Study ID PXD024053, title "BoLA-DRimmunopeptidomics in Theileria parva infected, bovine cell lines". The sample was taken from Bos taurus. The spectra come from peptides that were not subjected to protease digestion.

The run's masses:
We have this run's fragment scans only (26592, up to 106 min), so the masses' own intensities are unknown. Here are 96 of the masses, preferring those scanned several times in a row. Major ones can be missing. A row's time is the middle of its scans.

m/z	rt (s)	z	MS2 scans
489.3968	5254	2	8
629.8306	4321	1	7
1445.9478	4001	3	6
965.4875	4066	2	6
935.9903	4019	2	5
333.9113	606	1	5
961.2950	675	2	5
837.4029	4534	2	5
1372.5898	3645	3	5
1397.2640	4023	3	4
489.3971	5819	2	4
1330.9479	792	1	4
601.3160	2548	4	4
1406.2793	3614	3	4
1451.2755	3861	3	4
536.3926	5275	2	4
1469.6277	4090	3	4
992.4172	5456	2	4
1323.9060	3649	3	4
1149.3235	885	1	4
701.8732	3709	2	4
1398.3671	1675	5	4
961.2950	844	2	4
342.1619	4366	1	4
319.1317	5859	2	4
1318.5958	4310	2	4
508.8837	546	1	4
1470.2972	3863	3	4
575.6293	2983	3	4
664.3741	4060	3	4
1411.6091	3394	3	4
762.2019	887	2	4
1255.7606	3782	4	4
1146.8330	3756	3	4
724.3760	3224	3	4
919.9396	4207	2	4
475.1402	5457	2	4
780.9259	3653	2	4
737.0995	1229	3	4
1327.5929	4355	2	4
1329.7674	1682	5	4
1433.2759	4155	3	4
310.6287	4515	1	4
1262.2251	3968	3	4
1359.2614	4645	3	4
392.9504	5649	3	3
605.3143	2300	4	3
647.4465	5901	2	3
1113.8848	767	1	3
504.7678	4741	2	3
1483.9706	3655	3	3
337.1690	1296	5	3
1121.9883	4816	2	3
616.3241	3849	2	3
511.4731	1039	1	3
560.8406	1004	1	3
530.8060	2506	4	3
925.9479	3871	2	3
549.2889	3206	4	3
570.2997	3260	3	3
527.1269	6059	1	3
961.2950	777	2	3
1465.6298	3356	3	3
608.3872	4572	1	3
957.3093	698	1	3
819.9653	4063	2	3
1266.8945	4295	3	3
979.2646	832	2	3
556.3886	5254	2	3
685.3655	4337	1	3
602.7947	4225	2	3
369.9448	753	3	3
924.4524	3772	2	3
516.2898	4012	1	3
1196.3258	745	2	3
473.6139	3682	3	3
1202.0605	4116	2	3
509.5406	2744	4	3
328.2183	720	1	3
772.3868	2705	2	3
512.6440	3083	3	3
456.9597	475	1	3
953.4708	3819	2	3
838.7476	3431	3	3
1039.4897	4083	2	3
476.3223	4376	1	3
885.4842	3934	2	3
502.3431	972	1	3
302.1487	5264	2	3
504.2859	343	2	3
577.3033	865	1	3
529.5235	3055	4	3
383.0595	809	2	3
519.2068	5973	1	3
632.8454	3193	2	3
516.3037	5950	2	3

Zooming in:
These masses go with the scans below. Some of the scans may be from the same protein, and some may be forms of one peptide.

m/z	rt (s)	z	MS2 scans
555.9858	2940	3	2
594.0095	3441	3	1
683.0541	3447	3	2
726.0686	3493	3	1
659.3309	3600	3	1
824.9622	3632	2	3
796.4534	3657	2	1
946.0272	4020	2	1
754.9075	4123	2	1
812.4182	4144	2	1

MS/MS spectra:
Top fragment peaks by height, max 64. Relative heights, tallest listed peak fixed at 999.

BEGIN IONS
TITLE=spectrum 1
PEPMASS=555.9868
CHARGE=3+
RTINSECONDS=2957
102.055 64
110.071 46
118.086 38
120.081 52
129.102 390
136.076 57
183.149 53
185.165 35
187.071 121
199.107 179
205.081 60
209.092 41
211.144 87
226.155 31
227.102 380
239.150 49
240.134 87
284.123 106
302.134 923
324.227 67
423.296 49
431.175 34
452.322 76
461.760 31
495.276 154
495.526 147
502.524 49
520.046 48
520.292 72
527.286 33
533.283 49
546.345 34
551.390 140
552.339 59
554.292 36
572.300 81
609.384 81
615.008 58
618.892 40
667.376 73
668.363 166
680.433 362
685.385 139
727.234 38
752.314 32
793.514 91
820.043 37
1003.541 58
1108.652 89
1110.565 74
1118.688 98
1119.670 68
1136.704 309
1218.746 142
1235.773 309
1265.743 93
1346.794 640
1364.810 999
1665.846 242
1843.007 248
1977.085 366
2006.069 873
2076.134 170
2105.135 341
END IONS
Annotated peaks:
m/z 205.081: y2 +EG
m/z 302.134: y3 +P
m/z 431.175: y4 +E
m/z 572.300: b5
m/z 685.385: b6 +I
m/z 1136.704: b10
m/z 1235.773: b11 +V
m/z 1364.810: b12 +E
m/z 187.071: y2-H2O
m/z 284.123: y3-H2O
m/z 239.150: b2-H2O
m/z 240.134: b2-NH3
m/z 120.081: b2-H2O++
m/z 554.292: b5-H2O
m/z 667.376: b6-H2O
m/z 668.363: b6-NH3
m/z 1118.688: b10-H2O
m/z 1119.670: b10-NH3
m/z 1218.746: b11-NH3
m/z 609.384: b11-H2O++
m/z 1346.794: b12-H2O
m/z 183.149: internal PL-CO
m/z 199.107: internal EP-CO
m/z 209.092: internal EP-H2O
m/z 211.144: internal PL
m/z 226.155: internal KP
m/z 227.102: internal EP
m/z 324.227: internal PLL
m/z 423.296: internal PLLV
m/z 452.322: internal IKPL
m/z 552.339: internal PLLVE
m/z 102.055: immonium E
Interpretation: QKDTVIKPLLVEPEG (prob. 0.90)
Source protein: Pregnancy zone protein (LOC506828, F1MJK3)

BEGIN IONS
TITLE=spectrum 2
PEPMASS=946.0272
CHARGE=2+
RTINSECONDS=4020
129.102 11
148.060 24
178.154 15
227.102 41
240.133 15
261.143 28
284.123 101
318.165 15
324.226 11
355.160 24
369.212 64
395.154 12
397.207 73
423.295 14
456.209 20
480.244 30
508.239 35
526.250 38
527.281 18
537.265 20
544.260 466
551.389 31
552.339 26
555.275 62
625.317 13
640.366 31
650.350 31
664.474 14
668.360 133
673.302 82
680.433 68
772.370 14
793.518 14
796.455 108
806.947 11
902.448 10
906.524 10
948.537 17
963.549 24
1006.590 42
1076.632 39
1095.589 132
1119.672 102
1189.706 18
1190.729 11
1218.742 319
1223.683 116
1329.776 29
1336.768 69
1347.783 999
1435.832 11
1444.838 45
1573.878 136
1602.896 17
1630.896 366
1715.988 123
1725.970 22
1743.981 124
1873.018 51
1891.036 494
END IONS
Annotated peaks:
m/z 148.060: y1 +E
m/z 261.143: y2 +I
m/z 318.165: y3 +G
m/z 544.260: y5 +PE
m/z 673.302: y6 +E
m/z 772.370: y7 +V
m/z 1095.589: y10 +PLL
m/z 1223.683: y11 +K
m/z 1336.768: y12 +I
m/z 1435.832: y13 +V
m/z 240.133: b2 +[Gln->pyro-Glu]-QK
m/z 355.160: b3 +D
m/z 456.209: b4 +T
m/z 555.275: b5 +V
m/z 668.360: b6 +I
m/z 796.455: b7 +K
m/z 1006.590: b9 +PL
m/z 1119.672: b10 +L
m/z 1218.742: b11 +V
m/z 1347.783: b12 +E
m/z 1444.838: b13 +P
m/z 1573.878: b14 +E
m/z 1630.896: b15 +G
m/z 1743.981: b16 +I
m/z 526.250: y5-H2O
m/z 537.265: b5-H2O
m/z 650.350: b6-H2O
m/z 1329.776: b12-H2O
m/z 806.947: b15-H2O++
m/z 1725.970: b16-H2O
m/z 527.281: a5
m/z 640.366: a6
m/z 1602.896: a15
m/z 1715.988: a16
m/z 1891.036: prec
m/z 227.102: internal EP
m/z 284.123: internal PEG
m/z 324.226: internal PLL
m/z 397.207: internal PEGI
m/z 423.295: internal PLLV
m/z 552.339: internal PLLVE
Interpretation: [Gln->pyro-Glu]-QKDTVIKPLLVEPEGIE (prob. 0.99)
Source protein: Pregnancy zone protein (LOC506828, F1MJK3)

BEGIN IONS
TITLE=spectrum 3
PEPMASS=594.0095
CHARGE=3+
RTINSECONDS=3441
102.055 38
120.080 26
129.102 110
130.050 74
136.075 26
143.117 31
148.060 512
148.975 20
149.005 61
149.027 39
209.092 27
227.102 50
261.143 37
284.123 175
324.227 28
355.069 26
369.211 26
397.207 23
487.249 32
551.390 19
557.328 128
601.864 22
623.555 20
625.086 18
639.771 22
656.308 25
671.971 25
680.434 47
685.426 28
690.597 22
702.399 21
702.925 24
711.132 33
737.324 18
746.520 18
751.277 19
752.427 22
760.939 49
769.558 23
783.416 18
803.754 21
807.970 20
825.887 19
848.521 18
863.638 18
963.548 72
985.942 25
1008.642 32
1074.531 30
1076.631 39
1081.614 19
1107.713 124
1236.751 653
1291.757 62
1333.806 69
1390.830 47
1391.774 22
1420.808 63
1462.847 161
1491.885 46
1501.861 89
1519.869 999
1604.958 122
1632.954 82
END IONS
Relative to scan 2, the neutral mass is about 111.03 Da lighter. Recurring here: scan 2's y1 and y2. Shifted by that mass: scan 2's b6 to 557.328 (b5 here), b7 to 685.426 (b6 here), b10 to 1008.642 (b9 here), b11 to 1107.713 (b10 here), b12 to 1236.751 (b11 here).
Annotated peaks:
m/z 148.060: y1 +E
m/z 261.143: y2 +I
m/z 557.328: b5
m/z 685.426: b6 +K
m/z 1008.642: b9 +PLL
m/z 1107.713: b10 +V
m/z 1236.751: b11 +E
m/z 1333.806: b12 +P
m/z 1462.847: b13 +E
m/z 1519.869: b14 +G
m/z 1632.954: b15 +I
m/z 130.050: y1-H2O
m/z 227.102: b2-NH3
m/z 1501.861: b14-H2O
m/z 807.970: b15-H2O++
m/z 1604.958: a15
m/z 284.123: internal PEG
m/z 324.227: internal PLL
m/z 397.207: internal PEGI
m/z 102.055: immonium E
Interpretation: KDTVIKPLLVEPEGIE (prob. 0.99)
Source protein: Pregnancy zone protein (LOC506828, F1MJK3)

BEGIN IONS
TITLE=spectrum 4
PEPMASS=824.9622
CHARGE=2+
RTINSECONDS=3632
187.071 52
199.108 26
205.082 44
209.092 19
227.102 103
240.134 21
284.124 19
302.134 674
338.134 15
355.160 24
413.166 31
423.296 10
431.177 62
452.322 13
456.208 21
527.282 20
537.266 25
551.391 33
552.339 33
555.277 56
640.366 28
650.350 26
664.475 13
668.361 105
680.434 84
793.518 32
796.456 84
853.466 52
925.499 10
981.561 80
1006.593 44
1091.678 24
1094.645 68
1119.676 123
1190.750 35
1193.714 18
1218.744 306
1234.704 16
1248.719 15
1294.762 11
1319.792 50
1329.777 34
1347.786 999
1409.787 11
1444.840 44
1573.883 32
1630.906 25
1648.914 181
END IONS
Against scan 1, this peptide measures about 17.03 Da lighter. The peaks in common include scan 1's y2, y3 and y4. Moved by the same mass: that scan's b5 to 555.277, b6 to 668.361, b10 to 1119.676, b11 to 1218.744, b12 to 1347.786.
Annotated peaks:
m/z 205.082: y2 +EG
m/z 302.134: y3 +P
m/z 431.177: y4 +E
m/z 853.466: y8
m/z 981.561: y9 +K
m/z 1094.645: y10 +I
m/z 1193.714: y11 +V
m/z 1294.762: y12 +T
m/z 1409.787: y13 +D
m/z 240.134: b2 +[Gln->pyro-Glu]-QK
m/z 355.160: b3 +D
m/z 456.208: b4 +T
m/z 555.277: b5 +V
m/z 668.361: b6 +I
m/z 796.456: b7 +K
m/z 1006.593: b9 +PL
m/z 1119.676: b10 +L
m/z 1218.744: b11 +V
m/z 1347.786: b12 +E
m/z 1444.840: b13 +P
m/z 1573.883: b14 +E
m/z 187.071: y2-H2O
m/z 284.124: y3-H2O
m/z 413.166: y4-H2O
m/z 338.134: b3-NH3
m/z 537.266: b5-H2O
m/z 650.350: b6-H2O
m/z 1329.777: b12-H2O
m/z 527.282: a5
m/z 640.366: a6
m/z 1091.678: a10
m/z 1190.750: a11
m/z 1319.792: a12
m/z 1648.914: prec
m/z 199.108: internal EP-CO
m/z 209.092: internal EP-H2O
m/z 227.102: internal EP
m/z 423.296: internal PLLV
m/z 452.322: internal IKPL
m/z 552.339: internal PLLVE
Interpretation: [Gln->pyro-Glu]-QKDTVIKPLLVEPEG (prob. 0.99)
Source protein: Pregnancy zone protein (LOC506828, F1MJK3)

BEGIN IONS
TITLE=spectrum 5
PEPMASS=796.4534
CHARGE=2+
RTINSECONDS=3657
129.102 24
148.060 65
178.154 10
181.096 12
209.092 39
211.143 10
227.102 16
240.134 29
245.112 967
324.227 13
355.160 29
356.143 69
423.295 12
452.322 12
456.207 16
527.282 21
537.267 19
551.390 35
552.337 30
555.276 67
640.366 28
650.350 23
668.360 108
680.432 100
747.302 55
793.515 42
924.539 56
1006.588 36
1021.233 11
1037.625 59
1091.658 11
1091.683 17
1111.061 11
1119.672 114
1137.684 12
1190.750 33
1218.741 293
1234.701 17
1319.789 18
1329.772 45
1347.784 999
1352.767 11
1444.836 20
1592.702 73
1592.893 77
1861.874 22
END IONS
Relative to scan 4, this peptide measures about 57.02 Da lighter. Recurring here: scan 4's b4, b5, b6, b9, b10, b11, b12 and b13. Shifted by that mass: scan 4's y2 to 148.060 (y1 here), y3 to 245.112 (y2 here), y9 to 924.539 (y8 here), y10 to 1037.625 (y9 here), y13 to 1352.767 (y12 here).
Annotated peaks:
m/z 148.060: y1 +E
m/z 245.112: y2 +P
m/z 924.539: y8
m/z 1037.625: y9 +I
m/z 1352.767: y12 +DTV
m/z 240.134: b2 +[Gln->pyro-Glu]-QK
m/z 355.160: b3 +D
m/z 456.207: b4 +T
m/z 555.276: b5 +V
m/z 668.360: b6 +I
m/z 1006.588: b9 +KPL
m/z 1119.672: b10 +L
m/z 1218.741: b11 +V
m/z 1347.784: b12 +E
m/z 1444.836: b13 +P
m/z 227.102: y2-H2O
m/z 356.143: y3-H2O
m/z 537.267: b5-H2O
m/z 650.350: b6-H2O
m/z 1329.772: b12-H2O
m/z 527.282: a5
m/z 640.366: a6
m/z 1091.683: a10
m/z 1190.750: a11
m/z 1319.789: a12
m/z 211.143: internal PL
m/z 324.227: internal PLL
m/z 423.295: internal PLLV
m/z 452.322: internal IKPL
m/z 552.337: internal PLLVE
Interpretation: [Gln->pyro-Glu]-QKDTVIKPLLVEPE (prob. 0.99)
Source protein: Pregnancy zone protein (LOC506828, F1MJK3)

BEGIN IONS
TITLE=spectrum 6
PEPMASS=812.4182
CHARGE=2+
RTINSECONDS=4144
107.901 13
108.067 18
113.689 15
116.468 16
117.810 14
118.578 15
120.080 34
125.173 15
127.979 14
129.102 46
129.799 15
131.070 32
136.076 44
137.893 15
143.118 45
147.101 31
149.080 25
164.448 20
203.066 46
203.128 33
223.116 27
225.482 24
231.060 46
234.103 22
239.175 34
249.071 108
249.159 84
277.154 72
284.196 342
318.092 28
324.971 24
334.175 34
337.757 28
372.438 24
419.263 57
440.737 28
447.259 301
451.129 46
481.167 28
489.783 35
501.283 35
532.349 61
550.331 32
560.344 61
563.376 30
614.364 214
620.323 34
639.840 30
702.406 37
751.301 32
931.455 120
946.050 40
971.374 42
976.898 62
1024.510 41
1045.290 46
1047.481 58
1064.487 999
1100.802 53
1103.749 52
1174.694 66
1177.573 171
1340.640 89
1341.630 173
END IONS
Annotated peaks:
m/z 249.071: y2 +DD
m/z 451.129: y4 +SD
m/z 1064.487: y9
m/z 1177.573: y10 +I
m/z 1340.640: y11 +Y
m/z 284.196: b3 +GII
m/z 447.259: b4 +Y
m/z 560.344: b5 +I
m/z 231.060: y2-H2O
m/z 143.118: a2
m/z 419.263: a4
m/z 532.349: a5
m/z 203.066: internal SD
m/z 249.159: internal IY-CO
m/z 277.154: internal IY
m/z 318.092: internal SDD
m/z 501.283: internal PKQF
m/z 614.364: internal PKQFI
m/z 120.080: immonium F
m/z 136.076: immonium Y
Interpretation: GIIYIPKQFISDDD (prob. 0.90)
Source protein: Pregnancy zone protein (LOC506828, F1MJK3)

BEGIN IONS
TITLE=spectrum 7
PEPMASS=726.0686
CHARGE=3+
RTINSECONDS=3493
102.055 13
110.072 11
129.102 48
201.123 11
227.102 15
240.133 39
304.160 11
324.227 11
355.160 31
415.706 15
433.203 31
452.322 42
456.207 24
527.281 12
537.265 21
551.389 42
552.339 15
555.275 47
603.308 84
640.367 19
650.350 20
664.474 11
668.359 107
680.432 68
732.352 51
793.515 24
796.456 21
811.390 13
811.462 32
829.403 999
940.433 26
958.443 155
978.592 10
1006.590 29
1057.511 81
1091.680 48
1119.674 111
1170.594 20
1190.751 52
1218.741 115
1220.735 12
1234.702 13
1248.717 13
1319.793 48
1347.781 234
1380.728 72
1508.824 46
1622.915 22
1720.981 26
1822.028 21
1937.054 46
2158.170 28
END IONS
Compared with scan 2, the neutral mass is about 285.14 Da heavier. The peaks in common include that scan's b4, b5, b6, b7, b9, b10, b11 and b12. Moved by the same mass: scan 2's y1 to 433.203 (y3 here), y3 to 603.308 (y5 here), y5 to 829.403 (y7 here), y6 to 958.443 (y8 here), y7 to 1057.511 (y9 here).
Annotated peaks:
m/z 304.160: y2 +RE
m/z 433.203: y3 +E
m/z 603.308: y5 +GI
m/z 732.352: y6 +E
m/z 829.403: y7 +P
m/z 958.443: y8 +E
m/z 1057.511: y9 +V
m/z 1170.594: y10 +L
m/z 1380.728: y12 +PL
m/z 1508.824: y13 +K
m/z 811.462: y14++ +I
m/z 1720.981: y15 +V
m/z 1822.028: y16 +T
m/z 1937.054: y17 +D
m/z 240.133: b2 +[Gln->pyro-Glu]-QK
m/z 355.160: b3 +D
m/z 456.207: b4 +T
m/z 555.275: b5 +V
m/z 668.359: b6 +I
m/z 796.456: b7 +K
m/z 1006.590: b9 +PL
m/z 1119.674: b10 +L
m/z 1218.741: b11 +V
m/z 1347.781: b12 +E
m/z 811.390: y7-H2O
m/z 940.433: y8-H2O
m/z 537.265: b5-H2O
m/z 650.350: b6-H2O
m/z 527.281: a5
m/z 640.367: a6
m/z 978.592: a9
m/z 1091.680: a10
m/z 1190.751: a11
m/z 1319.793: a12
m/z 201.123: internal TV
m/z 227.102: internal EP
m/z 324.227: internal PLL
m/z 452.322: internal IKPL
m/z 552.339: internal PLLVE
m/z 102.055: immonium E
Interpretation: [Gln->pyro-Glu]-QKDTVIKPLLVEPEGIERE (prob. 0.99)
Source protein: Pregnancy zone protein (LOC506828, F1MJK3)

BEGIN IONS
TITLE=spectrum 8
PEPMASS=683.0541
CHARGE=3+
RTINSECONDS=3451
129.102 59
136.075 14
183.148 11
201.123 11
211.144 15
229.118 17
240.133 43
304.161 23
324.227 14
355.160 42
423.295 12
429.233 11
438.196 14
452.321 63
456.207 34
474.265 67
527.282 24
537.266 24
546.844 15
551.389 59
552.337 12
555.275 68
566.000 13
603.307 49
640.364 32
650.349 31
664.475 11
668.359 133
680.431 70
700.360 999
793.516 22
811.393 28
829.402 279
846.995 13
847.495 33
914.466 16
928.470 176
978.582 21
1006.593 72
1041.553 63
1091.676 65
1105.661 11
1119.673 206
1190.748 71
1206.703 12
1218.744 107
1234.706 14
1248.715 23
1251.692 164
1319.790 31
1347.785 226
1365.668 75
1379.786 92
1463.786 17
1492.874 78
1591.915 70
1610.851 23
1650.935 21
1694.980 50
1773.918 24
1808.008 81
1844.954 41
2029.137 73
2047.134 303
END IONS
Compared with scan 7, this peptide measures about 129.04 Da lighter. Shared peaks include that scan's b3, b4, b5, b6, b9, b10, b11 and b12. Moved by the same mass: that scan's y3 to 304.161 (y2 here), y5 to 474.265 (y4 here), y6 to 603.307 (y5 here), y7 to 700.360 (y6 here), y8 to 829.402 (y7 here).
Annotated peaks:
m/z 304.161: y2 +ER
m/z 474.265: y4 +GI
m/z 603.307: y5 +E
m/z 700.360: y6 +P
m/z 829.402: y7 +E
m/z 928.470: y8 +V
m/z 1041.553: y9 +L
m/z 1251.692: y11 +PL
m/z 1379.786: y12 +K
m/z 1492.874: y13 +I
m/z 846.995: y15++ +TV
m/z 1808.008: y16 +D
m/z 240.133: b2 +[Gln->pyro-Glu]-QK
m/z 355.160: b3 +D
m/z 456.207: b4 +T
m/z 555.275: b5 +V
m/z 668.359: b6 +I
m/z 1006.593: b9 +KPL
m/z 1119.673: b10 +L
m/z 1218.744: b11 +V
m/z 1347.785: b12 +E
m/z 811.393: y7-H2O
m/z 438.196: b4-H2O
m/z 537.266: b5-H2O
m/z 650.349: b6-H2O
m/z 527.282: a5
m/z 640.364: a6
m/z 1091.676: a10
m/z 1190.748: a11
m/z 1319.790: a12
m/z 2047.134: prec
m/z 183.148: internal PL-CO
m/z 201.123: internal TV
m/z 211.144: internal PL
m/z 229.118: internal VE
m/z 324.227: internal PLL
m/z 423.295: internal PLLV
m/z 429.233: internal DTVI
m/z 452.321: internal IKPL
m/z 552.337: internal PLLVE
Interpretation: [Gln->pyro-Glu]-QKDTVIKPLLVEPEGIER (prob. 0.99)
Source protein: Pregnancy zone protein (LOC506828, F1MJK3)

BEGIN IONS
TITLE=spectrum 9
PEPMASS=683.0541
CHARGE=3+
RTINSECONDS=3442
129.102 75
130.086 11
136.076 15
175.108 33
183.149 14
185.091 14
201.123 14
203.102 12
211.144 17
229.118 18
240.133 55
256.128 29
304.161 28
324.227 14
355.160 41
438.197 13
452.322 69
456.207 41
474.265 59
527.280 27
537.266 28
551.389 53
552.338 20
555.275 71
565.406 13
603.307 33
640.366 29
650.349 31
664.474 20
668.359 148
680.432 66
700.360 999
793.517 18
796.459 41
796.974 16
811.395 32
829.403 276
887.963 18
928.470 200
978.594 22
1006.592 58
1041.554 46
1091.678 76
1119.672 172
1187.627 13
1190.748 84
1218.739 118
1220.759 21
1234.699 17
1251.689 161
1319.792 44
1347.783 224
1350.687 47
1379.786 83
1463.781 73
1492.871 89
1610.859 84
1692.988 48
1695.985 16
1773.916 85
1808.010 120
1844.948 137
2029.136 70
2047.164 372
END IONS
Same precursor as scan 8 and at about the same time. Recurring here: scan 8's y6, y7, y8, y9, y11, y12, y13 and y16.
Annotated peaks:
m/z 304.161: y2 +ER
m/z 474.265: y4 +GI
m/z 603.307: y5 +E
m/z 700.360: y6 +P
m/z 829.403: y7 +E
m/z 928.470: y8 +V
m/z 1041.554: y9 +L
m/z 1251.689: y11 +PL
m/z 1379.786: y12 +K
m/z 1492.871: y13 +I
m/z 1692.988: y15 +TV
m/z 1808.010: y16 +D
m/z 240.133: b2 +[Gln->pyro-Glu]-QK
m/z 355.160: b3 +D
m/z 456.207: b4 +T
m/z 555.275: b5 +V
m/z 668.359: b6 +I
m/z 796.459: b7 +K
m/z 1006.592: b9 +PL
m/z 1119.672: b10 +L
m/z 1218.739: b11 +V
m/z 1347.783: b12 +E
m/z 811.395: y7-H2O
m/z 438.197: b4-H2O
m/z 537.266: b5-H2O
m/z 650.349: b6-H2O
m/z 527.280: a5
m/z 640.366: a6
m/z 978.594: a9
m/z 1091.678: a10
m/z 1190.748: a11
m/z 1319.792: a12
m/z 183.149: internal PL-CO
m/z 201.123: internal TV
m/z 211.144: internal PL
m/z 229.118: internal VE
m/z 324.227: internal PLL
m/z 452.322: internal IKPL
m/z 552.338: internal PLLVE
Interpretation: [Gln->pyro-Glu]-QKDTVIKPLLVEPEGIER (prob. 0.99)
Source protein: Pregnancy zone protein (LOC506828, F1MJK3)

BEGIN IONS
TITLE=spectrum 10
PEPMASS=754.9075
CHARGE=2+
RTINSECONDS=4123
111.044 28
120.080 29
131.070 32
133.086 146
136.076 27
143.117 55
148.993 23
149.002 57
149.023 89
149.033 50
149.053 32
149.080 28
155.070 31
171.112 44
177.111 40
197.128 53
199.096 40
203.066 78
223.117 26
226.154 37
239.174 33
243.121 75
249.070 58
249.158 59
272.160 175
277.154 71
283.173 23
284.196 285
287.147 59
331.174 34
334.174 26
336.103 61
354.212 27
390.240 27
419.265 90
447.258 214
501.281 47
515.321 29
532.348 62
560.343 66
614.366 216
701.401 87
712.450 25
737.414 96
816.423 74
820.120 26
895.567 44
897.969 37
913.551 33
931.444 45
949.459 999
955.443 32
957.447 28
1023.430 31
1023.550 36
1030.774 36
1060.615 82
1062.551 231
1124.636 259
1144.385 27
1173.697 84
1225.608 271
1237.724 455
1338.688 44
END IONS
Relative to scan 6, the neutral mass is about 115.02 Da lighter. Shared peaks include that scan's b3, b4, b5 and y2. Moved by the same mass: scan 6's y4 to 336.103 (y3 here), y9 to 949.459 (y8 here), y10 to 1062.551 (y9 here), y11 to 1225.608 (y10 here).
Annotated peaks:
m/z 249.070: y2 +DD
m/z 336.103: y3 +S
m/z 949.459: y8
m/z 1062.551: y9 +I
m/z 1225.608: y10 +Y
m/z 1338.688: y11 +I
m/z 171.112: b2 +GI
m/z 284.196: b3 +I
m/z 447.258: b4 +Y
m/z 560.343: b5 +I
m/z 913.551: b8 +PKQ
m/z 1060.615: b9 +F
m/z 1173.697: b10 +I
m/z 931.444: y8-H2O
m/z 143.117: a2
m/z 419.265: a4
m/z 532.348: a5
m/z 203.066: internal SD
m/z 226.154: internal PK
m/z 249.158: internal IY-CO
m/z 277.154: internal IY
m/z 354.212: internal PKQ
m/z 390.240: internal IIY
m/z 501.281: internal PKQF
m/z 614.366: internal PKQFI
m/z 120.080: immonium F
m/z 136.076: immonium Y
Interpretation: GIIYIPKQFISDD (prob. 0.99)
Source protein: Pregnancy zone protein (LOC506828, F1MJK3)
Looks chimeric with: GILRQITINDLPVG, 2+, precursor 754.95. Ions: y3 272.160, b8 895.567, b10 1124.636, b11 1237.724

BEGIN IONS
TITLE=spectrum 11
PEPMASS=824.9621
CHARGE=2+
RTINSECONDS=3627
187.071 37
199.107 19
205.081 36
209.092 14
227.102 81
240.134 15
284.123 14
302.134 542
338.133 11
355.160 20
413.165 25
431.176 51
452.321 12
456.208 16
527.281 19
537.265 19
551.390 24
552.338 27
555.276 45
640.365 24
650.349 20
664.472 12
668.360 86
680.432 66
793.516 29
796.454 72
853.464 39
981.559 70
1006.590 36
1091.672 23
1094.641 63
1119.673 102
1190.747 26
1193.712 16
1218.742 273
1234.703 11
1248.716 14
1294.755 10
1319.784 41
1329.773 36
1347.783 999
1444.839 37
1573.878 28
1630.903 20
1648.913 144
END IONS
Same precursor as scan 4 and at about the same time. Shared peaks include that scan's y2, y3, y4, y8, y9, y10, y11 and y12.
Annotated peaks:
m/z 205.081: y2 +EG
m/z 302.134: y3 +P
m/z 431.176: y4 +E
m/z 853.464: y8
m/z 981.559: y9 +K
m/z 1094.641: y10 +I
m/z 1193.712: y11 +V
m/z 1294.755: y12 +T
m/z 240.134: b2 +[Gln->pyro-Glu]-QK
m/z 355.160: b3 +D
m/z 456.208: b4 +T
m/z 555.276: b5 +V
m/z 668.360: b6 +I
m/z 796.454: b7 +K
m/z 1006.590: b9 +PL
m/z 1119.673: b10 +L
m/z 1218.742: b11 +V
m/z 1347.783: b12 +E
m/z 1444.839: b13 +P
m/z 1573.878: b14 +E
m/z 187.071: y2-H2O
m/z 284.123: y3-H2O
m/z 413.165: y4-H2O
m/z 338.133: b3-NH3
m/z 537.265: b5-H2O
m/z 650.349: b6-H2O
m/z 1329.773: b12-H2O
m/z 527.281: a5
m/z 640.365: a6
m/z 1091.672: a10
m/z 1190.747: a11
m/z 1319.784: a12
m/z 1648.913: prec
m/z 199.107: internal EP-CO
m/z 209.092: internal EP-H2O
m/z 227.102: internal EP
m/z 452.321: internal IKPL
m/z 552.338: internal PLLVE
Interpretation: [Gln->pyro-Glu]-QKDTVIKPLLVEPEG (prob. 0.99)
Source protein: Pregnancy zone protein (LOC506828, F1MJK3)

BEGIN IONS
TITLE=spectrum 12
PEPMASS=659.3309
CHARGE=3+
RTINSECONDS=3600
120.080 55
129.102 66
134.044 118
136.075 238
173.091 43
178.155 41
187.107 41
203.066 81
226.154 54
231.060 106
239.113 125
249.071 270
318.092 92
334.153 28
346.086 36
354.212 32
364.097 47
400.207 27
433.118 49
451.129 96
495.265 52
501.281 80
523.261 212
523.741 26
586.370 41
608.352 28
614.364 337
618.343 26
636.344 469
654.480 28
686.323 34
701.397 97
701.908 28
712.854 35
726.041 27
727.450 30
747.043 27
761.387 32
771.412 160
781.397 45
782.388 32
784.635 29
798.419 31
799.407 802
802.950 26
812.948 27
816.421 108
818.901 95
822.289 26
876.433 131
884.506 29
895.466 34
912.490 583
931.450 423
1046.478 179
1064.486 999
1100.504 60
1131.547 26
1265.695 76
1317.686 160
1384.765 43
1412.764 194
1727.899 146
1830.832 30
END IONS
Compared with scan 6, the neutral mass is about 352.15 Da heavier. The peaks in common include scan 6's y2, y4 and y9. Moved by the same mass: scan 6's b3 to 636.344 (b6 here), b4 to 799.407 (b7 here), b5 to 912.490 (b8 here).
Annotated peaks:
m/z 134.044: y1 +D
m/z 249.071: y2 +D
m/z 364.097: y3 +D
m/z 451.129: y4 +S
m/z 1064.486: y9
m/z 239.113: b2 +TH
m/z 523.261: b5 +NGI
m/z 636.344: b6 +I
m/z 799.407: b7 +Y
m/z 400.207: b7++
m/z 912.490: b8 +I
m/z 1265.695: b11 +PKQ
m/z 1412.764: b12 +F
m/z 1727.899: b15 +ISD
m/z 231.060: y2-H2O
m/z 346.086: y3-H2O
m/z 433.118: y4-H2O
m/z 1046.478: y9-H2O
m/z 523.741: y9-H2O++
m/z 781.397: b7-H2O
m/z 782.388: b7-NH3
m/z 895.466: b8-NH3
m/z 495.265: a5
m/z 608.352: a6
m/z 771.412: a7
m/z 1384.765: a12
m/z 203.066: internal SD
m/z 226.154: internal PK
m/z 318.092: internal SDD
m/z 354.212: internal PKQ
m/z 501.281: internal PKQF
m/z 614.364: internal PKQFI
m/z 701.397: internal PKQFIS
m/z 120.080: immonium F
m/z 136.075: immonium Y
Interpretation: THNGIIYIPKQFISDDD (prob. 0.99)
Source protein: Pregnancy zone protein (LOC506828, F1MJK3)

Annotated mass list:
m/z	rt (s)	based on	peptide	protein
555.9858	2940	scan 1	QKDTVIKPLLVEPEG	Pregnancy zone protein (F1MJK3)
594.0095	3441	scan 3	KDTVIKPLLVEPEGIE	Pregnancy zone protein (F1MJK3)
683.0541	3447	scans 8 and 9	[Gln->pyro-Glu]-QKDTVIKPLLVEPEGIER	Pregnancy zone protein (F1MJK3)
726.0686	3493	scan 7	[Gln->pyro-Glu]-QKDTVIKPLLVEPEGIERE	Pregnancy zone protein (F1MJK3)
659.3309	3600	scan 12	THNGIIYIPKQFISDDD	Pregnancy zone protein (F1MJK3)
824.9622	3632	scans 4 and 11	[Gln->pyro-Glu]-QKDTVIKPLLVEPEG	Pregnancy zone protein (F1MJK3)
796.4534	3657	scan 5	[Gln->pyro-Glu]-QKDTVIKPLLVEPE	Pregnancy zone protein (F1MJK3)
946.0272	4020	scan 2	[Gln->pyro-Glu]-QKDTVIKPLLVEPEGIE	Pregnancy zone protein (F1MJK3)
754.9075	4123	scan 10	GIIYIPKQFISDD	Pregnancy zone protein (F1MJK3)
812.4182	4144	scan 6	GIIYIPKQFISDDD	Pregnancy zone protein (F1MJK3)

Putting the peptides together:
- Scans 1, 2, 3, 4, 5, 6, 7, 8, 9, 10, 11 and 12: 9 peptides of Pregnancy zone protein (LOC506828, F1MJK3). These scans cover residues 646-662 and 910-928 of its 1491 residues.